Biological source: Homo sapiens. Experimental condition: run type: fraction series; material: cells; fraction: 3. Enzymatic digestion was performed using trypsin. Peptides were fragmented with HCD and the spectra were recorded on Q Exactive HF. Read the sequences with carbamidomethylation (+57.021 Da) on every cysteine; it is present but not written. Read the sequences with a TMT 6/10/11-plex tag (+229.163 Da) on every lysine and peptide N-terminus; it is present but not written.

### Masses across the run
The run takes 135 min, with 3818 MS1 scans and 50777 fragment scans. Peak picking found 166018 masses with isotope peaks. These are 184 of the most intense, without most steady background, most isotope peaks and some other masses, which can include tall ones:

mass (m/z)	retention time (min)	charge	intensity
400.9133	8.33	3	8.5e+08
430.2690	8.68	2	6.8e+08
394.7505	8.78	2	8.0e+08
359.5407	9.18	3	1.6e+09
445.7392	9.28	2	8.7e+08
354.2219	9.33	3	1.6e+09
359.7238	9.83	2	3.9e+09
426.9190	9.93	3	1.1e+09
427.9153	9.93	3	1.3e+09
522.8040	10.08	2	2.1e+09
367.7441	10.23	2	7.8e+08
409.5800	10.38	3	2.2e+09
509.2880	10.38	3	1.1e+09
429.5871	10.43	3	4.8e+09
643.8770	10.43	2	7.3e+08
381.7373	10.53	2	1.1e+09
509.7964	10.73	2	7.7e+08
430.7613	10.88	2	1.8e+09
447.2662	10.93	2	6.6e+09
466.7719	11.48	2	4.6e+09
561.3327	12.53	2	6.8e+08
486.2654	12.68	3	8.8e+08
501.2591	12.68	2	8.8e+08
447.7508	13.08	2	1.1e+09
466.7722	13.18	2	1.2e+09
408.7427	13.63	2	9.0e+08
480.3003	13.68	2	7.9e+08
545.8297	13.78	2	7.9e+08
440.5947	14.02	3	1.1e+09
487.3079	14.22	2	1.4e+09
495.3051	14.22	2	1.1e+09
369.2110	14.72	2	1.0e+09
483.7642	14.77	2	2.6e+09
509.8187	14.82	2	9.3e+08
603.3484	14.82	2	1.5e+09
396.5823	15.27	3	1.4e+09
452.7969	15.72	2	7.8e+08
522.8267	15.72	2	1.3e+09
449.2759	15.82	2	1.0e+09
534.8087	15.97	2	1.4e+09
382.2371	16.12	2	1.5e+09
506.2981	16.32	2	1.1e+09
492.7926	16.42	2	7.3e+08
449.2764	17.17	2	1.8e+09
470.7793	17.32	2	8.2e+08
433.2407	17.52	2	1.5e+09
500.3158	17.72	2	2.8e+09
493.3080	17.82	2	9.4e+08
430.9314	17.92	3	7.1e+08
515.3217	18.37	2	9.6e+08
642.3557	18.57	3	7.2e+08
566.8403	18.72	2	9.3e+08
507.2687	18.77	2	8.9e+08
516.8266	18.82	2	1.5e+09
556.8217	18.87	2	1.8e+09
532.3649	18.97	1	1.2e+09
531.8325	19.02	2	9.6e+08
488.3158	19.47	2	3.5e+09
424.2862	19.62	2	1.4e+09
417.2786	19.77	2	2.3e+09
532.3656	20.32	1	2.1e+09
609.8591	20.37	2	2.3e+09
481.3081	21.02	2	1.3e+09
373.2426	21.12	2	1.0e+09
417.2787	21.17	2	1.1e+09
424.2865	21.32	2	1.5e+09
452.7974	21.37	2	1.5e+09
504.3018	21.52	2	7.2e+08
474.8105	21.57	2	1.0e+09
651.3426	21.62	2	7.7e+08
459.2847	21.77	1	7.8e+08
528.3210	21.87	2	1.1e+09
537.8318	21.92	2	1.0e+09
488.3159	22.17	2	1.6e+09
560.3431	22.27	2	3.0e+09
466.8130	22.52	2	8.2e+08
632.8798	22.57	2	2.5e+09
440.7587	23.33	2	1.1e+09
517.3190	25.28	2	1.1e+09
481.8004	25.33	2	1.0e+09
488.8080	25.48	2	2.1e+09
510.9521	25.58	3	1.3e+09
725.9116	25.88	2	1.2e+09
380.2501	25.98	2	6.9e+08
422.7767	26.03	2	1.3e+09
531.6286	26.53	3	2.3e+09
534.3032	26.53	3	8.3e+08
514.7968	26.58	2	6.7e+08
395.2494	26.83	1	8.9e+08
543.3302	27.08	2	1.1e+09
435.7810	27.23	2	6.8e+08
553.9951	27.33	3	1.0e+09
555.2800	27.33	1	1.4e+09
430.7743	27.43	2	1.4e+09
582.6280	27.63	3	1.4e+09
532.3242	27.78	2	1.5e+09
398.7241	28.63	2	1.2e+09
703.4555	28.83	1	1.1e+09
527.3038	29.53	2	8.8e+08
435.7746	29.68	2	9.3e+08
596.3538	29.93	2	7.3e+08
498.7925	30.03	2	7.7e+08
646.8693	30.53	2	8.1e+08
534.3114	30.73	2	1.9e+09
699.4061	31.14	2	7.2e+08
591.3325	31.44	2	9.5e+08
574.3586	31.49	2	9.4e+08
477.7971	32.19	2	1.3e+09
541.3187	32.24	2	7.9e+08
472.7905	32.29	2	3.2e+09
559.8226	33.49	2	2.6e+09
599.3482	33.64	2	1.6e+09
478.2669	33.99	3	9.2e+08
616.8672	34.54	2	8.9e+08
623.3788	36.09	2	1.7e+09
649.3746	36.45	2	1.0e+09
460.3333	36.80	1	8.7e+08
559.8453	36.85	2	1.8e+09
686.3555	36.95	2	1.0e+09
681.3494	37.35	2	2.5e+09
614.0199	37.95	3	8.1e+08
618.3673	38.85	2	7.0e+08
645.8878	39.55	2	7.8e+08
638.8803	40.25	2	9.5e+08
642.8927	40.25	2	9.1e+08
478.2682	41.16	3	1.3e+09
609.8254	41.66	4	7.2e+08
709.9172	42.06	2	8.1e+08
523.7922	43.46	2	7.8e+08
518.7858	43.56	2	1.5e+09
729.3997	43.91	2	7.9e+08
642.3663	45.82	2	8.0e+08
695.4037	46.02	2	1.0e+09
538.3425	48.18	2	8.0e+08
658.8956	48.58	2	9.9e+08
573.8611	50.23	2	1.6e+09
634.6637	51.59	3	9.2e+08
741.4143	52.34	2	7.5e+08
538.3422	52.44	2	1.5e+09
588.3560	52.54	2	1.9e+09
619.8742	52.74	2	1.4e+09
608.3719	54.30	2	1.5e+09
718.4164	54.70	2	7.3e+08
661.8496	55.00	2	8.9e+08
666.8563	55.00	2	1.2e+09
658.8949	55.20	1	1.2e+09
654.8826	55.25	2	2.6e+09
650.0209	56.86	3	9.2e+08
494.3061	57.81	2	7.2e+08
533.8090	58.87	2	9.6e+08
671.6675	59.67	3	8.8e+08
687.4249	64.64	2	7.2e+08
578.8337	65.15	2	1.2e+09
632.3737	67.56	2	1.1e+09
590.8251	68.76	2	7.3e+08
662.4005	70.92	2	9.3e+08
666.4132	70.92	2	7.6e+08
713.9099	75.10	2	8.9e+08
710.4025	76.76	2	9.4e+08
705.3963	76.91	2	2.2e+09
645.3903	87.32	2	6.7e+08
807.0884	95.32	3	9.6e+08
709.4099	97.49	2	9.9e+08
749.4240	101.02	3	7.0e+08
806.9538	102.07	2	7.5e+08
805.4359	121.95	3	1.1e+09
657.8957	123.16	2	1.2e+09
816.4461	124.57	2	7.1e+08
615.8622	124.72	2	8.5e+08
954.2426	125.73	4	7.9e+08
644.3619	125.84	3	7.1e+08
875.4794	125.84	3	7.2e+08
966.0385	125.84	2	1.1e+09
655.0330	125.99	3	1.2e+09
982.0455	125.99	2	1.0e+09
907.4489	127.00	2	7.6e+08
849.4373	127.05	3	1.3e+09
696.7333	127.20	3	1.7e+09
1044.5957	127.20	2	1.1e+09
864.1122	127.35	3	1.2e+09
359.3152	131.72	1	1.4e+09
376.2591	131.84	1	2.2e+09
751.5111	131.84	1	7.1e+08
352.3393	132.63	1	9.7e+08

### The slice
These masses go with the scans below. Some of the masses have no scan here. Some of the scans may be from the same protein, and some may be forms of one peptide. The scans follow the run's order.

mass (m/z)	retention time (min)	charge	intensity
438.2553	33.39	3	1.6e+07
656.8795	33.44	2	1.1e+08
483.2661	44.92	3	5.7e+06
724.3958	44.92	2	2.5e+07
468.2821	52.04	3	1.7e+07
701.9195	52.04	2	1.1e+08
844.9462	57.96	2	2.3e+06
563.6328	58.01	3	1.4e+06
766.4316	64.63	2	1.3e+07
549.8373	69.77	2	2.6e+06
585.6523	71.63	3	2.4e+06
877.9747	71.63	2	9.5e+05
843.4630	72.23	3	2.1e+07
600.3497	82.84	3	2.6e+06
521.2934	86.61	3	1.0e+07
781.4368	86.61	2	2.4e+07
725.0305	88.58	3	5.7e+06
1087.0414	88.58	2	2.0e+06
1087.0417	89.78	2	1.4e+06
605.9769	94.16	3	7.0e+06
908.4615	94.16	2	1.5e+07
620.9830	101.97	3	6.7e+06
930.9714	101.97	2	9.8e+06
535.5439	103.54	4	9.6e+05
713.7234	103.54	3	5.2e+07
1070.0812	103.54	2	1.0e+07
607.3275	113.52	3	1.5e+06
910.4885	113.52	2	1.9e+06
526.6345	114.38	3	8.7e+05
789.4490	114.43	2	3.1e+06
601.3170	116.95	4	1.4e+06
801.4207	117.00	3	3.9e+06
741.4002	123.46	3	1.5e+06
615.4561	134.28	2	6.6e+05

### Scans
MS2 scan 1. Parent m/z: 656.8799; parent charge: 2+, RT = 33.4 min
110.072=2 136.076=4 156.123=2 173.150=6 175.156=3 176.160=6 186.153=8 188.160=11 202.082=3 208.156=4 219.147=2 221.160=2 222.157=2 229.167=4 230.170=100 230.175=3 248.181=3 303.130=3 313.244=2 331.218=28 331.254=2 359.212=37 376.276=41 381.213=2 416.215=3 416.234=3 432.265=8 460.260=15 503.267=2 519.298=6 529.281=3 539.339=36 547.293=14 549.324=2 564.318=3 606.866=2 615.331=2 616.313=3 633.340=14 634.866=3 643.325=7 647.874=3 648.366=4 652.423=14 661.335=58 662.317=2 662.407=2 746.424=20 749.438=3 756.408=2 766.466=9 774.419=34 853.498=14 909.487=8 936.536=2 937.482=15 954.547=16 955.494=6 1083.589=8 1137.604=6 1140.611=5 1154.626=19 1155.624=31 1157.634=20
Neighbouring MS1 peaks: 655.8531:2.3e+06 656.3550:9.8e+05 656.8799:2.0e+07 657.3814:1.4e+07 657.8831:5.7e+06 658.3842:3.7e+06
Candidate: ETSNLYK (0.99)
Source protein: Protein NipSnap homolog 2 (NIPSNAP2, O75323) (or a close relative)
Marked peaks: imm. Y 136.076, int. SN 202.082, tag ion 230.170, int. TSN 303.130, a1+ 331.218, b1+ 359.212, y1+ 376.276, int. TSNL 416.215, a2+ 432.265, b2+ 460.260, a3+ 519.298, b3-H2O+ 529.281, y2+ 539.339, b3+ 547.293, a4+ 633.340, b4-H2O+ 643.325, parent-H2O++ 647.874, parent-NH3++ 648.366, y3+ 652.423, b4+ 661.335, a5+ 746.424, y4-NH3+ 749.438, b5-H2O+ 756.408, y4+ 766.466, b5+ 774.419, y5+ 853.498, a6+ 909.487, y6-H2O+ 936.536, b6+ 937.482, y6+ 954.547

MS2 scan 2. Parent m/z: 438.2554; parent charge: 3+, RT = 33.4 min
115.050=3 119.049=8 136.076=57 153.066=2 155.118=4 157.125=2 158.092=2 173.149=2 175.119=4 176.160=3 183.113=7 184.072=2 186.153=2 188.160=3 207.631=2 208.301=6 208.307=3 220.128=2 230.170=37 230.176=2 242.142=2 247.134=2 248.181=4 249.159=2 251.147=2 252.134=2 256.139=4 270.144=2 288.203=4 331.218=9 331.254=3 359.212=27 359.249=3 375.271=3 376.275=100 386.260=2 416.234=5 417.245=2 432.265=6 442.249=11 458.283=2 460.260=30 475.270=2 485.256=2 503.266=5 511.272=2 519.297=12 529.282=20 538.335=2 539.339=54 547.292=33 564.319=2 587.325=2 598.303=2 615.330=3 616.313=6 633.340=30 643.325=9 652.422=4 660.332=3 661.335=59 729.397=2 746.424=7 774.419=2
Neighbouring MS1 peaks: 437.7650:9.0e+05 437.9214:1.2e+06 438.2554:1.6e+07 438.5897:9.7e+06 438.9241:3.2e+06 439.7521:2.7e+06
Same neutral mass as scan 1, in a different charge state and at about the same time. Shared peaks include scan 1's b1+, b2+, b3+, b4+, b5+, y1+, y2+ and y3+.
Candidate: ETSNLYK (0.99)
Source protein: Protein NipSnap homolog 2 (NIPSNAP2, O75323) (or a close relative)
Marked peaks: imm. Y 136.076, tag ion 230.170, a1+ 331.218, b1+ 359.212, y1-NH3+ 359.249, y1+ 376.275, a2+ 432.265, b2-H2O+ 442.249, b2+ 460.260, a3+ 519.297, b3-H2O+ 529.282, y2+ 539.339, b3+ 547.292, a4+ 633.340, b4-H2O+ 643.325, y3+ 652.422, b4+ 661.335, a5+ 746.424, b5+ 774.419

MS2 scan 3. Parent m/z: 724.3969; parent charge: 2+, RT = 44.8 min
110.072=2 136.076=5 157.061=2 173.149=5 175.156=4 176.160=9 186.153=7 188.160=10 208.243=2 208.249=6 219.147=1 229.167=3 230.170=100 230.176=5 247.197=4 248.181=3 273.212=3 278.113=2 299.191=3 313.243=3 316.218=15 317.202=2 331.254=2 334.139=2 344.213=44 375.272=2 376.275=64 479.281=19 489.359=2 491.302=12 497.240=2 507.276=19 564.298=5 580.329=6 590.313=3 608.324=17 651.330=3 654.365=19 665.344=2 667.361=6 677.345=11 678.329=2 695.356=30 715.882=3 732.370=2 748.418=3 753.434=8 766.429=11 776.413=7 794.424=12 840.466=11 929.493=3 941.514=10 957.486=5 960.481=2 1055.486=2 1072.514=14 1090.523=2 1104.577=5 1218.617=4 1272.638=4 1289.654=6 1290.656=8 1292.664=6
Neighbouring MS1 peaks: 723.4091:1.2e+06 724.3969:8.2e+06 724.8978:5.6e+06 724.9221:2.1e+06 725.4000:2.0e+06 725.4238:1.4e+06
Candidate: NYTSVYDK (0.99)
Source protein: Guanine deaminase (GDA, Q9Y2T3)
Marked peaks: imm. Y 136.076, tag ion 230.170, a1+ 316.218, b1+ 344.213, y1+ 376.275, a2+ 479.281, y2+ 491.302, b2+ 507.276, a3+ 580.329, b3-H2O+ 590.313, b3+ 608.324, y3+ 654.365, a4+ 667.361, b4-H2O+ 677.345, b4-NH3+ 678.329, b4+ 695.356, parent-NH3++ 715.882, y4+ 753.434, a5+ 766.429, b5-H2O+ 776.413, b5+ 794.424, y5+ 840.466, a6+ 929.493, y6+ 941.514, b6+ 957.486, b7-NH3+ 1055.486, b7+ 1072.514, y7+ 1104.577

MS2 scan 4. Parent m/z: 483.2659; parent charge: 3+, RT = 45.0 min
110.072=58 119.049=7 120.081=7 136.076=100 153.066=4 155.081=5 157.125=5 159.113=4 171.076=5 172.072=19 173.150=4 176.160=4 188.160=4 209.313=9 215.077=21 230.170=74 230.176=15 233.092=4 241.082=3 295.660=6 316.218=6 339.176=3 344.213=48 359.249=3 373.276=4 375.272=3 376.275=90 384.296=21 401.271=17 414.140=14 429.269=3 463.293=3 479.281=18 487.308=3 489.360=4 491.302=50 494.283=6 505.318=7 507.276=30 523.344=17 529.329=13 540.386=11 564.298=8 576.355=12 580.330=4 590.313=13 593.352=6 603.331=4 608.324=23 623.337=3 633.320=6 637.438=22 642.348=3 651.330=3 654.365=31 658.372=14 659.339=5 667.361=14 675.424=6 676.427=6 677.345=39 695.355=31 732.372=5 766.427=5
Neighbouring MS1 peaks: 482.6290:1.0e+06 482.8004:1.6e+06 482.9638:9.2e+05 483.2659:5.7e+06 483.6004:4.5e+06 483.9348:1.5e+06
The same neutral mass as scan 3, in a different charge state and at about the same time. The peaks in common include that scan's b1+, b2+, b3+, b4+, y1+, y2+ and y3+.
Candidate: NYTSVYDK (0.99)
Source protein: Guanine deaminase (GDA, Q9Y2T3)
Marked peaks: imm. Y 136.076, tag ion 230.170, a1+ 316.218, b1+ 344.213, y1-NH3+ 359.249, y1+ 376.275, a2+ 479.281, y2+ 491.302, b2+ 507.276, a3+ 580.330, b3-H2O+ 590.313, b3+ 608.324, y3+ 654.365, a4+ 667.361, b4-H2O+ 677.345, b4+ 695.355

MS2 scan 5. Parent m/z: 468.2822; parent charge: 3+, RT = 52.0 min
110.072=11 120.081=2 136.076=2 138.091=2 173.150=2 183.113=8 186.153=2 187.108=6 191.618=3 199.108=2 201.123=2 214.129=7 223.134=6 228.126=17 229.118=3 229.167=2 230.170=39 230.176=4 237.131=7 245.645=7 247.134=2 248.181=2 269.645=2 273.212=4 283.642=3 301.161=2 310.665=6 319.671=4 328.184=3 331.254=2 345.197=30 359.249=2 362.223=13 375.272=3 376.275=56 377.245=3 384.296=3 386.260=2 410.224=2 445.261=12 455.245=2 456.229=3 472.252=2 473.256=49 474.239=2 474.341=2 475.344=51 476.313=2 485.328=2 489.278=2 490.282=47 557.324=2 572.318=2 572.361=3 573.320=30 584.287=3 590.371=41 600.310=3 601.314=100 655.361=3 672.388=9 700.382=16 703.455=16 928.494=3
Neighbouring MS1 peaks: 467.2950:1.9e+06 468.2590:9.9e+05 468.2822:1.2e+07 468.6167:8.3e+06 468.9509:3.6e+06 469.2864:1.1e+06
Candidate: DQQVLDVK (0.99)
Source protein: SUMO-activating enzyme subunit 2 (UBA2, Q9UBT2)
Marked peaks: int. LD-CO 201.123, int. LD 229.118, tag ion 230.170, int. VLD 328.184, b1+ 345.197, y1-NH3+ 359.249, y1+ 376.275, a2+ 445.261, b2-H2O+ 455.245, b2-NH3+ 456.229, b2+ 473.256, y2+ 475.344, y3-H2O+ 572.361, a3+ 573.320, b3-NH3+ 584.287, y3+ 590.371, b3+ 601.314, a4+ 672.388, b4+ 700.382, y4+ 703.455, b6+ 928.494

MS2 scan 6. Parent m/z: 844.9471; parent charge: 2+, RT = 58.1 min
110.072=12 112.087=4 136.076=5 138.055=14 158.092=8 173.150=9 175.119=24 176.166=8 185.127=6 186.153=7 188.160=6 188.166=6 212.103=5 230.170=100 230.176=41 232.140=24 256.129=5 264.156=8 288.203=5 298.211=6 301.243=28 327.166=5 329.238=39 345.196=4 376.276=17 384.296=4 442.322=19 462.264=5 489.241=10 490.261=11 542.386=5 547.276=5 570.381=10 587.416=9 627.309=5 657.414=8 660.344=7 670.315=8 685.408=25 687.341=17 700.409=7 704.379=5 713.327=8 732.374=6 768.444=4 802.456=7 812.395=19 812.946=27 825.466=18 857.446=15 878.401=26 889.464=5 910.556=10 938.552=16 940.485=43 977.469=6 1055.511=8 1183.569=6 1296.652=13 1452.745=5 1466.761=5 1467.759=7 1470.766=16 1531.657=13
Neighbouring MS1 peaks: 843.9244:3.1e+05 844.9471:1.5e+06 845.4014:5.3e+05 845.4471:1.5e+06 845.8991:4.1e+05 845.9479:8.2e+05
Candidate: VLQDM(+15.99)GLPTGAEGR (0.99)
Source protein: Interleukin enhancer-binding factor 3 (ILF3, Q12906)
Marked peaks: imm. R-NH3 112.087, y1-NH3+ 158.092, y1+ 175.119, tag ion 230.170, y2+ 232.140, int. PTG 256.129, a1+ 301.243, int. PTGA 327.166, b1+ 329.238, b2+ 442.322, y5+ 489.241, a3+ 542.386, b3+ 570.381, a4+ 657.414, y7-NH3+ 670.315, b4+ 685.408, y7+ 687.341, b5-CH4SO+ 768.444, parent-CH4SO++ 812.946, b6-CH4SO+ 825.466, y9+ 857.446, b6+ 889.464, b7-CH4SO+ 938.552, y10-CH4SO+ 940.485, y11-CH4SO+ 1055.511, y12-CH4SO+ 1183.569, y13-CH4SO+ 1296.652

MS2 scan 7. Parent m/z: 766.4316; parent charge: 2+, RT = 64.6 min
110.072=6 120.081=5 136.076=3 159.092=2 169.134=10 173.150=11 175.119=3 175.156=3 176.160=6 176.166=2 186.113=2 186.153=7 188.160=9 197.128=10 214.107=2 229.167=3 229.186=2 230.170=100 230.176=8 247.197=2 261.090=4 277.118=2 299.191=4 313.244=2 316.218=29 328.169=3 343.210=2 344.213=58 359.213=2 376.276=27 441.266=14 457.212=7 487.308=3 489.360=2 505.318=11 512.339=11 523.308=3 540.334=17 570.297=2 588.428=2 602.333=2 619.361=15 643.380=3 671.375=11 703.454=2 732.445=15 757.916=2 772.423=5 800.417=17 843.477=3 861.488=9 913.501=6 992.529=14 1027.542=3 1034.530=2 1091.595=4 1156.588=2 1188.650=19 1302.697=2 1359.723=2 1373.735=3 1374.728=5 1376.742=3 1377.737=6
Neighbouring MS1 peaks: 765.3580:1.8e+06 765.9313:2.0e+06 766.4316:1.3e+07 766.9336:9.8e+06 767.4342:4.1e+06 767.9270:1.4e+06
Candidate: NPVMELNEK (0.99)
Source protein: Interleukin enhancer-binding factor 3 (ILF3, Q12906) (or a close relative)
Marked peaks: int. PV-CO 169.134, int. PV 197.128, tag ion 230.170, int. ME 261.090, a1+ 316.218, int. PVM 328.169, b1+ 344.213, y1+ 376.276, b2+ 441.266, int. PVME 457.212, y2-H2O+ 487.308, y2+ 505.318, a3+ 512.339, b3-NH3+ 523.308, b3+ 540.334, int. PVMEL 570.297, y3-NH3+ 602.333, y3+ 619.361, a4+ 643.380, b4+ 671.375, y4+ 732.445, parent-NH3++ 757.916, a5+ 772.423, b5+ 800.417, y5-H2O+ 843.477, y5+ 861.488, b6+ 913.501, y6+ 992.529, b7+ 1027.542, y7+ 1091.595, b8+ 1156.588, y8+ 1188.650

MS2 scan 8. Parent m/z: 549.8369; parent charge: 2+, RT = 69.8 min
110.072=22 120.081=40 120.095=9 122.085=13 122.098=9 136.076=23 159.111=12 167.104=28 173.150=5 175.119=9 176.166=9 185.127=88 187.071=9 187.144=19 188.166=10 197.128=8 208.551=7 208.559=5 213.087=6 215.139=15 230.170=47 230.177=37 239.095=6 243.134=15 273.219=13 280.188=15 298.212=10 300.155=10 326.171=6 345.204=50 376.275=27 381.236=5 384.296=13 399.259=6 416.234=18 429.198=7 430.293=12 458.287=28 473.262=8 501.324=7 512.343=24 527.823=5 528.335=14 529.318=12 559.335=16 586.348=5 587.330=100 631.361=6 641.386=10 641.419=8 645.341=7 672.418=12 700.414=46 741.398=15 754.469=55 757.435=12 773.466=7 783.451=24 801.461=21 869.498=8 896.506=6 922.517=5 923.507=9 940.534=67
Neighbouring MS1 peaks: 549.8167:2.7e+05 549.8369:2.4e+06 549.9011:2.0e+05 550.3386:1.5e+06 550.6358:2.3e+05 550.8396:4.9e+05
Candidate: unknown

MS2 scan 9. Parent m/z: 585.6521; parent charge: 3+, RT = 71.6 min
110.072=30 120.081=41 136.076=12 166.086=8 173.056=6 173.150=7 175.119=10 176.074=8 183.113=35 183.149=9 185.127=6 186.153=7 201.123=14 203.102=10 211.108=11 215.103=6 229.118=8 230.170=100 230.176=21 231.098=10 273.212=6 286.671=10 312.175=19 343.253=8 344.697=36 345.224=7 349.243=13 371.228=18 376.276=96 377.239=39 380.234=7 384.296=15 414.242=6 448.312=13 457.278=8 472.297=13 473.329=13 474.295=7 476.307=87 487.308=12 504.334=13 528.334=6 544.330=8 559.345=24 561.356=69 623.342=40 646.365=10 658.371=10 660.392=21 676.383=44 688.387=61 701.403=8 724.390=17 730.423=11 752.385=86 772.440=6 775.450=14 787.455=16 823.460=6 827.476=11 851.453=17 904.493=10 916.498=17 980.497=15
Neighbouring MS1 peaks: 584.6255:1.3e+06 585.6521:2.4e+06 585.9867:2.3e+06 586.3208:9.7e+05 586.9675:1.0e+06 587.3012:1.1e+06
Candidate: FVM(+15.99)EVEVDGQK (0.99)
Source protein: Interleukin enhancer-binding factor 3 (ILF3, Q12906) (or a close relative)
Marked peaks: imm. F 120.081, int. DG 173.056, int. EV-CO 201.123, int. EV-H2O 211.108, int. VD 215.103, int. EV 229.118, tag ion 230.170, a1+ 349.243, y1+ 376.276, b1+ 377.239, a2+ 448.312, b2+ 476.307, y2-NH3+ 487.308, y2+ 504.334, y3-NH3+ 544.330, b3-CH4SO+ 559.345, y3+ 561.356, b3+ 623.342, y4-H2O+ 658.371, y4+ 676.383, b4-CH4SO+ 688.387, a4+ 724.390, b4+ 752.385, y5+ 775.450, b5-CH4SO+ 787.455, a5+ 823.460, b5+ 851.453, y6+ 904.493, b6-CH4SO+ 916.498, b6+ 980.497

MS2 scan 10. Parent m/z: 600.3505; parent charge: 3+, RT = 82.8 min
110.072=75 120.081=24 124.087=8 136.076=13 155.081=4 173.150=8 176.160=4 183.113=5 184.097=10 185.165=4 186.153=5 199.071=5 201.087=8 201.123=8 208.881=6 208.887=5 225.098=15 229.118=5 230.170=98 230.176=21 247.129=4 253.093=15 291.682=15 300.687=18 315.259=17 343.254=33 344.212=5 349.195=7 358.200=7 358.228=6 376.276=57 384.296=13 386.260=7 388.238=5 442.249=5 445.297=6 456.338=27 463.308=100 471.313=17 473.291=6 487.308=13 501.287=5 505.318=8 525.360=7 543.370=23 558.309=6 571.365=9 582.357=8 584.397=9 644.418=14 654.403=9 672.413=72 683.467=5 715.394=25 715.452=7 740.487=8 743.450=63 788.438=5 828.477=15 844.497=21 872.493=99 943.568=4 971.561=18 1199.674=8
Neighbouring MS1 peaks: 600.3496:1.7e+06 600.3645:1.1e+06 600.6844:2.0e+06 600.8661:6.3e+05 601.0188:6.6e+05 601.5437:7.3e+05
Candidate: LLSEAEVLDHSK (0.99)
Source protein: Protein O-linked-mannose beta-1,2-N-acetylglucosaminyltransferase 1 (POMGNT1, Q8WZA1)
Marked peaks: imm. H 110.072, int. LS-H2O 183.113, int. EA 201.087, int. LS 201.123, int. HS 225.098, int. EV 229.118, tag ion 230.170, int. DH 253.093, y3-H2O++ 291.682, y3++ 300.687, a1+ 315.259, b1+ 343.254, y4-H2O++ 349.195, y4++ 358.200, y1+ 376.276, y2-H2O+ 445.297, b2+ 456.338, y2+ 463.308, b3-H2O+ 525.360, b3+ 543.370, y3-H2O+ 582.357, a4+ 644.418, b4-H2O+ 654.403, b4+ 672.413, y4+ 715.394, a5+ 715.452, b5+ 743.450, y5+ 828.477, a6+ 844.497, b6+ 872.493, a7+ 943.568, b7+ 971.561, b9+ 1199.674

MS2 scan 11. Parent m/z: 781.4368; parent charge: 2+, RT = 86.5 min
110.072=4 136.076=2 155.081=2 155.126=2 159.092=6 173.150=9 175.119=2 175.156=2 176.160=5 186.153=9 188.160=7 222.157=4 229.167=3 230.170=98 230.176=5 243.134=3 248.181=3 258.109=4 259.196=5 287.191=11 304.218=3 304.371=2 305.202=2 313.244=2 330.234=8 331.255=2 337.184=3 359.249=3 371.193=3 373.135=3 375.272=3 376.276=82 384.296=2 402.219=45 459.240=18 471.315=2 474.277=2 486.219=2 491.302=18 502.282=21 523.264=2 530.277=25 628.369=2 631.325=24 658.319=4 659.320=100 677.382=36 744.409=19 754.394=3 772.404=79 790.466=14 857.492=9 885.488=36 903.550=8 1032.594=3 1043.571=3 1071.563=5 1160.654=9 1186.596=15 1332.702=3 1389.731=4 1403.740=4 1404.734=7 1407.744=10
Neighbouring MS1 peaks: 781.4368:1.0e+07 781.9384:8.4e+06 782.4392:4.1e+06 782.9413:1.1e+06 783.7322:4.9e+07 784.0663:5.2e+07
Candidate: GDGAELIWDK (0.99)
Source protein: SUMO-activating enzyme subunit 2 (UBA2, Q9UBT2)
Marked peaks: imm. W 159.092, tag ion 230.170, int. EL 243.134, int. GAE 258.109, a1+ 259.196, b1+ 287.191, y1-NH3+ 359.249, int. GAEL 371.193, int. DGAE 373.135, y1+ 376.276, b2+ 402.219, b3+ 459.240, y2-NH3+ 474.277, y2+ 491.302, a4+ 502.282, b4+ 530.277, a5+ 631.325, b5+ 659.320, y3+ 677.382, a6+ 744.409, b6-H2O+ 754.394, b6+ 772.404, y4+ 790.466, a7+ 857.492, b7+ 885.488, y5+ 903.550, y6+ 1032.594, a8+ 1043.571, b8+ 1071.563, y8+ 1160.654, b9+ 1186.596

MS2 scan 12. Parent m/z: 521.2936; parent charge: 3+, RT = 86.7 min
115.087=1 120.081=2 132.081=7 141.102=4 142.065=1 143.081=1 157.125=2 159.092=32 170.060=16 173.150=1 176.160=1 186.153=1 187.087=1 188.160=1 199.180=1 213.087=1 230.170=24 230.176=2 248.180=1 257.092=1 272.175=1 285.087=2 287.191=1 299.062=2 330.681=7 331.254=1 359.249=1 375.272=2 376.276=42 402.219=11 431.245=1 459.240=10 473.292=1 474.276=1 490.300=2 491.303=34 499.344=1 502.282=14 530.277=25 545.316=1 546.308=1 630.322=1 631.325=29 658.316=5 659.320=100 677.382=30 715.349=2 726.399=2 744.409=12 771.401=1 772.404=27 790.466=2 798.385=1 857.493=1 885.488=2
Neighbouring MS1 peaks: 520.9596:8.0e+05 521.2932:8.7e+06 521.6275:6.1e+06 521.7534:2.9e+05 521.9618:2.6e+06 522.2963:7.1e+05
The same neutral mass as scan 11, in a different charge state and at about the same time. Shared peaks include scan 11's b4+, b5+, b6+, b7+, y1+, y2+, y3+ and y4+.
Candidate: GDGAELIWDK (0.99)
Source protein: SUMO-activating enzyme subunit 2 (UBA2, Q9UBT2)
Marked peaks: imm. W 159.092, tag ion 230.170, b1+ 287.191, y3-NH3++ 330.681, y1-NH3+ 359.249, y1+ 376.276, b2+ 402.219, a3+ 431.245, b3+ 459.240, y2-H2O+ 473.292, y2-NH3+ 474.276, y2+ 491.303, a4+ 502.282, b4+ 530.277, a5+ 631.325, b5+ 659.320, y3+ 677.382, a6+ 744.409, b6+ 772.404, y4+ 790.466, a7+ 857.493, b7+ 885.488

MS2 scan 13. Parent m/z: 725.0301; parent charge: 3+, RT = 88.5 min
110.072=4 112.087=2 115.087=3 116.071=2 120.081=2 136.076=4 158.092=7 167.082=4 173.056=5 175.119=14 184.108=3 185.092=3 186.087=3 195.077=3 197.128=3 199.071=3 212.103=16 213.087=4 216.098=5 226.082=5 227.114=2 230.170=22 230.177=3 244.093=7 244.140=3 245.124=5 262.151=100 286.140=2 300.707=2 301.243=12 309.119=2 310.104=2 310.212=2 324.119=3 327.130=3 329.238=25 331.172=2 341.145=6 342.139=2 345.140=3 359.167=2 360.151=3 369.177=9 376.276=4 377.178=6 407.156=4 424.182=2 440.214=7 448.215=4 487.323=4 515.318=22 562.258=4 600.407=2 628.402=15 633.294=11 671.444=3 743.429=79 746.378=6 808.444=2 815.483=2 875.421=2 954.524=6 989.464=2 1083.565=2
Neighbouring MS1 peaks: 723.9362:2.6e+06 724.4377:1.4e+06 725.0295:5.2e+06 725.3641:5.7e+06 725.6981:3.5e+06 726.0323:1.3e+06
Candidate: VWLDPNETNEIANAN(+0.98)SR (0.99)
Source protein: Large ribosomal subunit protein eL19 (RPL19, P84098)
Marked peaks: imm. R-NH3 112.087, y1-NH3+ 158.092, y1+ 175.119, int. PN-CO 184.108, int. DP-CO 185.092, int. AN 186.087, int. PN 212.103, int. DP 213.087, y4-NH3++ 216.098, int. NE-H2O 226.082, tag ion 230.170, int. NE 244.093, y2-H2O+ 244.140, y2-NH3+ 245.124, y2+ 262.151, a1+ 301.243, int. DPN 327.130, b1+ 329.238, int. PNE 341.145, int. NET 345.140, y3-H2O+ 359.167, y3-NH3+ 360.151, y3+ 377.178, int. LDPN 440.214, y4+ 448.215, a2+ 487.323, b2+ 515.318, y5+ 562.258, a3+ 600.407, b3+ 628.402, y6+ 633.294, b4+ 743.429, y7+ 746.378, y8+ 875.421, b6+ 954.524, y9+ 989.464, b7+ 1083.565

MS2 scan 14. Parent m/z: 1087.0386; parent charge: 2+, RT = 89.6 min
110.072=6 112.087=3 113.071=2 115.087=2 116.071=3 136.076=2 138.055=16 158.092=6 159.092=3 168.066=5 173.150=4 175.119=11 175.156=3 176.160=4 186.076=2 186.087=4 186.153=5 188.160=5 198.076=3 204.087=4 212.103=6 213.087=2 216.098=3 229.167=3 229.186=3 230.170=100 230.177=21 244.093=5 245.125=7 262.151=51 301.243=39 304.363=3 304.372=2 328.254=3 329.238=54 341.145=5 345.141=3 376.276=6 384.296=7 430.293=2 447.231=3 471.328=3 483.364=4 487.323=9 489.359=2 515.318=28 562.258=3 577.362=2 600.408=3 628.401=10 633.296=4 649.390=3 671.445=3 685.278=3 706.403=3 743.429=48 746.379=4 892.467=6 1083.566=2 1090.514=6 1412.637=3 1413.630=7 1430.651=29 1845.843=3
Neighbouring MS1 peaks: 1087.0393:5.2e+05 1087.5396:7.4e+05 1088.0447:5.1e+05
The same neutral mass as scan 13, at another charge. The peaks in common include scan 13's b3+, b4+, b7+, y1+, y2+, y5+, y6+ and y7+.
Candidate: VWLDPNETNEIANAN(+0.98)SR (0.85) or VWLDPNETNEIAN(+0.98)ANSR (0.15)
Source protein: Large ribosomal subunit protein eL19 (RPL19, P84098)
Marked peaks, taking the likeliest candidate: imm. R-NH3 112.087, y1-NH3+ 158.092, imm. W 159.092, y1+ 175.119, int. AN 186.087, int. PN 212.103, int. DP 213.087, int. TN 216.098, tag ion 230.170, int. NE 244.093, y2-NH3+ 245.125, y2+ 262.151, a1+ 301.243, b1+ 329.238, int. PNE 341.145, int. NET 345.141, a2+ 487.323, b2+ 515.318, y5+ 562.258, a3+ 600.408, b3+ 628.401, y6+ 633.296, int. PNETNE 685.278, b4+ 743.429, y7+ 746.379, b7+ 1083.566, y10+ 1090.514, y13-H2O+ 1412.637, y13-NH3+ 1413.630, y13+ 1430.651

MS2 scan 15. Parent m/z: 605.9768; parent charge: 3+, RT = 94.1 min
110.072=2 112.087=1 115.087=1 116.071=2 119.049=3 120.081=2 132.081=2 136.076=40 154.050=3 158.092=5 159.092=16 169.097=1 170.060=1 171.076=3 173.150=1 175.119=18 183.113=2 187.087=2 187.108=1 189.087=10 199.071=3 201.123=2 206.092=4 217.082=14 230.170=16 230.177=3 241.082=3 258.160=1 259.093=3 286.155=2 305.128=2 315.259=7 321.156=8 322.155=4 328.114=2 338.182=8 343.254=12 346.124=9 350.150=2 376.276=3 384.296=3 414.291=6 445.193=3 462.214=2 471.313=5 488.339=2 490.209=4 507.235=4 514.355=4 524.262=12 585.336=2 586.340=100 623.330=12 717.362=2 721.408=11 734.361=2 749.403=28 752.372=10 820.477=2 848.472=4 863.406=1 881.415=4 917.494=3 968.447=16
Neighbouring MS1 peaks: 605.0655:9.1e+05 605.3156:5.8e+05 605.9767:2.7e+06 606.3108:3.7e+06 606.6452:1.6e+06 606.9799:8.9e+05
Candidate: IAGDYVSEEVWYR (0.99)
Source protein: AP-2 complex subunit alpha-1 (AP2A1, O95782) (or a close relative)
Marked peaks: imm. R-NH3 112.087, imm. Y 136.076, y1-NH3+ 158.092, imm. W 159.092, int. VS-H2O 169.097, y1+ 175.119, int. VS 187.108, int. SE-CO 189.087, int. SE-H2O 199.071, int. SE 217.082, tag ion 230.170, int. EE-H2O 241.082, int. VW-CO 258.160, int. EE 259.093, int. VW 286.155, a1+ 315.259, y2-NH3+ 321.156, int. WY-CO 322.155, int. SEE-H2O 328.114, y2+ 338.182, b1+ 343.254, int. SEE 346.124, int. WY 350.150, b2+ 414.291, int. VSEE 445.193, b3+ 471.313, y3-NH3+ 507.235, y3+ 524.262, b4+ 586.340, y4+ 623.330, a5+ 721.408, y5-H2O+ 734.361, b5+ 749.403, y5+ 752.372, a6+ 820.477, b6+ 848.472, y6-H2O+ 863.406, y6+ 881.415, b7-H2O+ 917.494, y7+ 968.447

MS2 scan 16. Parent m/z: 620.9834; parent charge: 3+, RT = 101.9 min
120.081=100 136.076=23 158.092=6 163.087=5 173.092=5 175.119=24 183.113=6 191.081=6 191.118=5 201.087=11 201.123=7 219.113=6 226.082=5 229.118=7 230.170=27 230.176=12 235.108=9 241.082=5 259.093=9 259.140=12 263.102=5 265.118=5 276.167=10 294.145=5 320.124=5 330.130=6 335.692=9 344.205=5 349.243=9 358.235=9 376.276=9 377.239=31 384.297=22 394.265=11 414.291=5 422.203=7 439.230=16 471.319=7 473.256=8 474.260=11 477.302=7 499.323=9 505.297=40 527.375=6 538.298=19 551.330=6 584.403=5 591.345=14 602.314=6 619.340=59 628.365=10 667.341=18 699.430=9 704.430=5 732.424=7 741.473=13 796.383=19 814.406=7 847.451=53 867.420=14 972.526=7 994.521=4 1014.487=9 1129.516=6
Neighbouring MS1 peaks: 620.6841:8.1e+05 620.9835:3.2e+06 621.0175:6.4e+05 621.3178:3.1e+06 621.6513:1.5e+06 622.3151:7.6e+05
Candidate: FQNIDFAEEVYTR (0.99)
Source protein: Guanine deaminase (GDA, Q9Y2T3)
Marked peaks: imm. F 120.081, imm. Y 136.076, y1-NH3+ 158.092, int. AE-CO 173.092, y1+ 175.119, int. FA-CO 191.118, int. AE 201.087, int. ID-CO 201.123, int. FA 219.113, int. ID 229.118, tag ion 230.170, int. DF-CO 235.108, int. EE-H2O 241.082, int. EE 259.093, y2-NH3+ 259.140, int. DF 263.102, int. YT 265.118, y2+ 276.167, int. AEE 330.130, a1+ 349.243, b1+ 377.239, y3-NH3+ 422.203, y3+ 439.230, a2+ 477.302, b2+ 505.297, y4+ 538.298, a3+ 591.345, b3-NH3+ 602.314, b3+ 619.340, y5+ 667.341, a4+ 704.430, b4+ 732.424, y6+ 796.383, b5+ 847.451, y7+ 867.420, b6+ 994.521, y8+ 1014.487, y9+ 1129.516

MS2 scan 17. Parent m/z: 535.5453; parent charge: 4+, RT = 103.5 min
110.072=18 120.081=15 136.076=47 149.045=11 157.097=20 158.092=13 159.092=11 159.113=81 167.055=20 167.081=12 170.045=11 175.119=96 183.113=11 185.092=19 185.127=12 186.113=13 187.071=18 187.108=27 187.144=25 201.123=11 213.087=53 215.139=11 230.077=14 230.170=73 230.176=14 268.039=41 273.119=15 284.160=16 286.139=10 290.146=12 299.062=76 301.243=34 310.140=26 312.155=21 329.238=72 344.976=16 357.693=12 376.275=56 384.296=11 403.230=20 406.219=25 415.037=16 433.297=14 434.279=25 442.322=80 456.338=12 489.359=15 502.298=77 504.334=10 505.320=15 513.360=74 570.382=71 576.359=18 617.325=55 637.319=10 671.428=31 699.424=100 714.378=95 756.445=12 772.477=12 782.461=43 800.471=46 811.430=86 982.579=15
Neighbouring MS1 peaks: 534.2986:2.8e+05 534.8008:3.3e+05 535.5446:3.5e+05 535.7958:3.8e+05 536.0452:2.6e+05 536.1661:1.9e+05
Candidate: VLAGETLSVNDPPDVLDR (0.99)
Source protein: Interleukin enhancer-binding factor 3 (ILF3, Q12906)
Marked peaks: y1-NH3+ 158.092, int. SV-CO 159.113, y1+ 175.119, int. LS-H2O 183.113, int. DP-CO 185.092, int. LA 185.127, int. GE 187.071, int. SV 187.108, int. TL-CO 187.144, int. LS 201.123, int. DP 213.087, int. TL 215.139, int. ND 230.077, tag ion 230.170, y2-NH3+ 273.119, y2+ 290.146, a1+ 301.243, int. DPP 310.140, int. PDV 312.155, b1+ 329.238, y6++ 357.693, y3+ 403.230, y7++ 406.219, b2+ 442.322, y4+ 502.298, b3+ 513.360, b4+ 570.382, y5+ 617.325, int. PPDVLD 637.319, a5+ 671.428, b5+ 699.424, y6+ 714.378, a6+ 772.477, b6-H2O+ 782.461, b6+ 800.471, y7+ 811.430, b8-H2O+ 982.579

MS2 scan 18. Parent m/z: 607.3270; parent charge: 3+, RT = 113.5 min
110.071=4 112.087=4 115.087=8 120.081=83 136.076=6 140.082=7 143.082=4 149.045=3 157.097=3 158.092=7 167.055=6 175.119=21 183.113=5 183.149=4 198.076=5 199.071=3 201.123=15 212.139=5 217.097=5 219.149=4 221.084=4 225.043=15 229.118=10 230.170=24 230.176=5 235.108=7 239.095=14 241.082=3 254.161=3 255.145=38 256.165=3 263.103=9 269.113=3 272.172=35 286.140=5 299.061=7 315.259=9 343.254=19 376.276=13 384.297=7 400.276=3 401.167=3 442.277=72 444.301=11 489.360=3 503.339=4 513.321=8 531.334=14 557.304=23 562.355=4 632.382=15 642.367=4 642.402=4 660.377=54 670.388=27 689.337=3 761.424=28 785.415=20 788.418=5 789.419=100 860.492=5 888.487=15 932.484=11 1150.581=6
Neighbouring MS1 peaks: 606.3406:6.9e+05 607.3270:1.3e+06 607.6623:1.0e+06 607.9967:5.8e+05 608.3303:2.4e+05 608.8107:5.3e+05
Candidate: LTSEEVFDLDGIPR (0.99)
Source protein: Serine/threonine-protein phosphatase 2B catalytic subunit beta isoform (PPP3CB, P16298)
Marked peaks: imm. R-NH3 112.087, imm. F 120.081, y1-NH3+ 158.092, y1+ 175.119, int. EV-CO 201.123, int. EV 229.118, tag ion 230.170, int. FD-CO 235.108, y2-H2O+ 254.161, y2-NH3+ 255.145, int. FD 263.103, y2+ 272.172, int. LDG 286.140, a1+ 315.259, b1+ 343.254, int. DLDG 401.167, y4+ 442.277, b2+ 444.301, a3+ 503.339, b3-H2O+ 513.321, b3+ 531.334, y5+ 557.304, a4+ 632.382, b4-H2O+ 642.367, b4+ 660.377, y6+ 670.388, a5+ 761.424, y7+ 785.415, b5+ 789.419, a6+ 860.492, b6+ 888.487, y8+ 932.484, b8+ 1150.581

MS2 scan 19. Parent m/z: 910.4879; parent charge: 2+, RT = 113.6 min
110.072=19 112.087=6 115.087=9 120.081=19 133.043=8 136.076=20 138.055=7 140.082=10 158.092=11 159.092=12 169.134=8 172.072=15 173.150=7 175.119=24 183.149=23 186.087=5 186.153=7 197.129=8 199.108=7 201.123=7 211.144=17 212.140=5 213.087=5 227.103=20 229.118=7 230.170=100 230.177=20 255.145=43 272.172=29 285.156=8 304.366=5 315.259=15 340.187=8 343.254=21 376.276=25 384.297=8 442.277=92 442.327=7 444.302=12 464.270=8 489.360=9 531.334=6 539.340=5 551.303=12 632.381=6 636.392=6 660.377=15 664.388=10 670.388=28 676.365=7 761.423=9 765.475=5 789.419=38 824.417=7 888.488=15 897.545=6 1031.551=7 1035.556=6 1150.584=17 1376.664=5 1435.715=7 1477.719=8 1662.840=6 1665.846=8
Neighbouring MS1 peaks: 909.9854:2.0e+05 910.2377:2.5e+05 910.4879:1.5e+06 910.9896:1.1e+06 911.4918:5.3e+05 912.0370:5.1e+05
The same neutral mass as scan 18, in a different charge state and at about the same time. Recurring here: that scan's b4+, b5+, b6+, b8+, y1+, y2+, y4+ and y6+.
Candidate: LTSEEVFDLDGIPR (0.99)
Source protein: Serine/threonine-protein phosphatase 2B catalytic subunit beta isoform (PPP3CB, P16298)
Marked peaks: imm. R-NH3 112.087, imm. F 120.081, y1-NH3+ 158.092, y1+ 175.119, int. IP-CO 183.149, int. EV-CO 201.123, int. IP 211.144, int. EV 229.118, tag ion 230.170, y2-NH3+ 255.145, y2+ 272.172, a1+ 315.259, b1+ 343.254, y4+ 442.277, b2+ 444.302, b3+ 531.334, a4+ 632.381, b4+ 660.377, y6+ 670.388, a5+ 761.423, b5+ 789.419, b6+ 888.488, y9+ 1031.551, b7+ 1035.556, b8+ 1150.584, y12+ 1376.664, b11+ 1435.715, y13+ 1477.719

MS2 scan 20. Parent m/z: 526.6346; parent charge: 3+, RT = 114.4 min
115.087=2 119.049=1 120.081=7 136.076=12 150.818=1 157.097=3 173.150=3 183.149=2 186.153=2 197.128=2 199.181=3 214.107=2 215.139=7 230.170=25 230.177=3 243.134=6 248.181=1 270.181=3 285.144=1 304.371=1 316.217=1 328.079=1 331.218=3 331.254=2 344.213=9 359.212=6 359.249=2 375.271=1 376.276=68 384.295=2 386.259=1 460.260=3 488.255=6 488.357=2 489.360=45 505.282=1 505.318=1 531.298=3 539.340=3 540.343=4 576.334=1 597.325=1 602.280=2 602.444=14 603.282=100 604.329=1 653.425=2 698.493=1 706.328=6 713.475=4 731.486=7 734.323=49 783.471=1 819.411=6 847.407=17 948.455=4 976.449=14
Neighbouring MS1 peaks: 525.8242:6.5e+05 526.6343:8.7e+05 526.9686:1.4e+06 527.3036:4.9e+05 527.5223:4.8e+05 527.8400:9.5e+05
Candidate: EEDMLELLK (0.99)
Source protein: General transcription factor IIE subunit 1 (GTF2E1, P29083)
Marked peaks: int. LE-CO 215.139, tag ion 230.170, int. LE 243.134, a1+ 331.218, b1+ 359.212, y1-NH3+ 359.249, y1+ 376.276, a2+ 460.260, b2+ 488.255, y2+ 489.360, y3+ 602.444, b3+ 603.282, a4+ 706.328, y4-H2O+ 713.475, y4+ 731.486, b4+ 734.323, a5+ 819.411, b5+ 847.407, a6+ 948.455, b6+ 976.449

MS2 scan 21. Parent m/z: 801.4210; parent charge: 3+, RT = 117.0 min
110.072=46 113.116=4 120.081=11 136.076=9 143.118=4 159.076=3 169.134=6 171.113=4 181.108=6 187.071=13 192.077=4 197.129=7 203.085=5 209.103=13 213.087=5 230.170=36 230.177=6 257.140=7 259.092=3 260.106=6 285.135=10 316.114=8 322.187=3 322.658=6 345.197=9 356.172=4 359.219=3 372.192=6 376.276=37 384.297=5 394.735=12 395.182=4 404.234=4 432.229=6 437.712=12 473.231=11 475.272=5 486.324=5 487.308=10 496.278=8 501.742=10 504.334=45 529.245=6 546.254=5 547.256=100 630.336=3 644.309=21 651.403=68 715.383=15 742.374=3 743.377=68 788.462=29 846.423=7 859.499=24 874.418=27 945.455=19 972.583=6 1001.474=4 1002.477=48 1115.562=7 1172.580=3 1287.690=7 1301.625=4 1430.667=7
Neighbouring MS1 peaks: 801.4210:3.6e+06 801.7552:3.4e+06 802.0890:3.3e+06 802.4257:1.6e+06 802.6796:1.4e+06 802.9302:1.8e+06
Candidate: DSDPVMAGIGEEIAHFQK (0.99)
Source protein: Nuclear pore complex protein Nup214 (NUP214, P35658)
Marked peaks: imm. H 110.072, imm. F 120.081, int. GI-CO 143.118, int. GE-CO 159.076, int. PV-CO 169.134, int. GI 171.113, int. AH-CO 181.108, int. GE 187.071, int. PV 197.129, int. MA 203.085, int. AH 209.103, int. DP 213.087, tag ion 230.170, int. HF-CO 257.140, int. EE 259.092, int. MAG 260.106, int. HF 285.135, int. GEE 316.114, int. IAH 322.187, b1+ 345.197, int. AHF 356.172, y1+ 376.276, y4++ 394.735, a2+ 404.234, b2+ 432.229, y2-H2O+ 486.324, y2-NH3+ 487.308, y2+ 504.334, b3-H2O+ 529.245, b3+ 547.256, b4+ 644.309, y3+ 651.403, a5+ 715.383, b5+ 743.377, y4+ 788.462, a6+ 846.423, y5+ 859.499, b6+ 874.418, b7+ 945.455, y6+ 972.583, b8+ 1002.477, b9+ 1115.562, b10+ 1172.580, y9+ 1287.690, b11+ 1301.625, b12+ 1430.667

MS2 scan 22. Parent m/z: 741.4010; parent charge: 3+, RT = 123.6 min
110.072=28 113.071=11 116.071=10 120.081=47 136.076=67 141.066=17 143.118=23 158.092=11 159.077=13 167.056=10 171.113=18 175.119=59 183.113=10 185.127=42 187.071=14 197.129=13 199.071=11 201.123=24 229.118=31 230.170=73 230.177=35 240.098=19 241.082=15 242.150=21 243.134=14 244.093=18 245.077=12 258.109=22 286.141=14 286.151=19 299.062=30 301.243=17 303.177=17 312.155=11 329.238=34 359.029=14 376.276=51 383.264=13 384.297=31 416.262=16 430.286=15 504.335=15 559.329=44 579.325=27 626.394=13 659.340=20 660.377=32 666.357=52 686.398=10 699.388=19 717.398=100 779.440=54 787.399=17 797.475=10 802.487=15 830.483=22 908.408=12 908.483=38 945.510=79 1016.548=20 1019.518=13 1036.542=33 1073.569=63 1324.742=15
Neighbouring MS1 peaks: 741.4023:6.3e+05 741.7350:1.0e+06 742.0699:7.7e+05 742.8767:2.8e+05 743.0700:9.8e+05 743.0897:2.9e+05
Candidate: VTETGLDAGLQELSYLQR (0.99)
Source protein: F-box/LRR-repeat protein 12 (FBXL12, Q9NXK8)
Marked peaks: imm. Y 136.076, int. TG-H2O 141.066, int. GL-CO 143.118, y1-NH3+ 158.092, int. TG 159.077, int. GL 171.113, y1+ 175.119, int. LS-H2O 183.113, int. DA 187.071, int. LS 201.123, int. LD 229.118, tag ion 230.170, int. QE-H2O 240.098, int. LQ 242.150, int. EL 243.134, int. DAG 244.093, int. QE 258.109, int. GLD 286.141, y2-NH3+ 286.151, a1+ 301.243, y2+ 303.177, b1+ 329.238, y3+ 416.262, b2+ 430.286, b3+ 559.329, y4+ 579.325, b4+ 660.377, y5+ 666.357, b5-H2O+ 699.388, b5+ 717.398, y6+ 779.440, a6+ 802.487, b6+ 830.483, y7+ 908.483, b7+ 945.510, b8+ 1016.548, y8-NH3+ 1019.518, y8+ 1036.542, b9+ 1073.569

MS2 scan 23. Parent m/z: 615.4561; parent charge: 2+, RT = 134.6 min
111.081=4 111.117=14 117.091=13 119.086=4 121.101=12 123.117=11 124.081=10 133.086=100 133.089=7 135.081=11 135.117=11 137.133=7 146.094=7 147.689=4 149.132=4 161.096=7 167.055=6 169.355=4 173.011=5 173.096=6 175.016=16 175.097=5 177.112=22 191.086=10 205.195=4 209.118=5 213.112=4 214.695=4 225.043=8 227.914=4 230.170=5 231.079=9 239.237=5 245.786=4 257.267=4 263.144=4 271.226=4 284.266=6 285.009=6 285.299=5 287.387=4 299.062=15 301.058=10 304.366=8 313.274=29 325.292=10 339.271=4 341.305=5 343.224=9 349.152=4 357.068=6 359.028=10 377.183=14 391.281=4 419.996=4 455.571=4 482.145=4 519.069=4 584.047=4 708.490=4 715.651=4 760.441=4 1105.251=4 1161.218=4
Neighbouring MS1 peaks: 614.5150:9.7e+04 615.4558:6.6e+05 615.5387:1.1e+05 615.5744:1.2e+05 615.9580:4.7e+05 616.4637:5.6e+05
Candidate: unassigned

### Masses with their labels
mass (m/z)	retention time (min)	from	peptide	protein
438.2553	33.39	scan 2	ETSNLYK	NIPSNAP2 (or a close relative)
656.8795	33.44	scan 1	ETSNLYK	NIPSNAP2 (or a close relative)
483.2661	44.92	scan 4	NYTSVYDK	GDA
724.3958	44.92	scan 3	NYTSVYDK	GDA
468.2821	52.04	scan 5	DQQVLDVK	UBA2
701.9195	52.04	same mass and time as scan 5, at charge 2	DQQVLDVK	UBA2
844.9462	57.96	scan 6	VLQDM(+15.99)GLPTGAEGR	ILF3
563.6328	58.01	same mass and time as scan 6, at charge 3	VLQDM(+15.99)GLPTGAEGR	ILF3
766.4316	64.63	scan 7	NPVMELNEK	ILF3 (or a close relative)
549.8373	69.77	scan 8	unassigned	-
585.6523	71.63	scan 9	FVM(+15.99)EVEVDGQK	ILF3 (or a close relative)
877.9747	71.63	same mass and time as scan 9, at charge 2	FVM(+15.99)EVEVDGQK	ILF3 (or a close relative)
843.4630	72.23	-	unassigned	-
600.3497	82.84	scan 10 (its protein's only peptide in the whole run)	LLSEAEVLDHSK	POMGNT1 (rests on one peptide)
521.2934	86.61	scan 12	GDGAELIWDK	UBA2
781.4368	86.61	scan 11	GDGAELIWDK	UBA2
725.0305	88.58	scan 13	VWLDPNETNEIANAN(+0.98)SR	RPL19
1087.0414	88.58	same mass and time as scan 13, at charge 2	VWLDPNETNEIANAN(+0.98)SR	RPL19
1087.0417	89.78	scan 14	VWLDPNETNEIANAN(+0.98)SR (site uncertain)	RPL19
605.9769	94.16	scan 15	IAGDYVSEEVWYR	AP2A1 (or a close relative)
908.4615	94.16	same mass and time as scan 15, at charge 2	IAGDYVSEEVWYR	AP2A1 (or a close relative)
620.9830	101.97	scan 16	FQNIDFAEEVYTR	GDA
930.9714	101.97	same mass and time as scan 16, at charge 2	FQNIDFAEEVYTR	GDA
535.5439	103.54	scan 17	VLAGETLSVNDPPDVLDR	ILF3
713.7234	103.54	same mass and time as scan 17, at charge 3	VLAGETLSVNDPPDVLDR	ILF3
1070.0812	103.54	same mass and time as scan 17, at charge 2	VLAGETLSVNDPPDVLDR	ILF3
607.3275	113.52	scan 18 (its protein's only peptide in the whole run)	LTSEEVFDLDGIPR	PPP3CB (rests on one peptide)
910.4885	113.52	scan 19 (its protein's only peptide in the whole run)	LTSEEVFDLDGIPR	PPP3CB (rests on one peptide)
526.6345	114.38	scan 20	EEDMLELLK	GTF2E1
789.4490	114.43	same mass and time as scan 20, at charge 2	EEDMLELLK	GTF2E1
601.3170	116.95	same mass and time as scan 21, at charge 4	DSDPVMAGIGEEIAHFQK	NUP214
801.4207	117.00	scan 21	DSDPVMAGIGEEIAHFQK	NUP214
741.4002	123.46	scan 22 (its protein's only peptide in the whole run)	VTETGLDAGLQELSYLQR	FBXL12 (rests on one peptide)
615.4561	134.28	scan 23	unassigned	-

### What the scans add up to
- Scans 3, 4 and 16: 2 peptides of Guanine deaminase (GDA, Q9Y2T3). These scans cover residues 114-126 and 260-267 of its 454 residues.
- Scans 5, 11 and 12: 2 peptides of SUMO-activating enzyme subunit 2 (UBA2, Q9UBT2). These scans cover residues 309-316 and 337-346 of its 640 residues.
- Scans 6, 7, 9 and 17: 4 peptides of Interleukin enhancer-binding factor 3 (ILF3, Q12906). These scans cover residues 183-200, 461-474, 527-535 and 555-565 of its 894 residues. 2 of the peptides could also come from a close relative.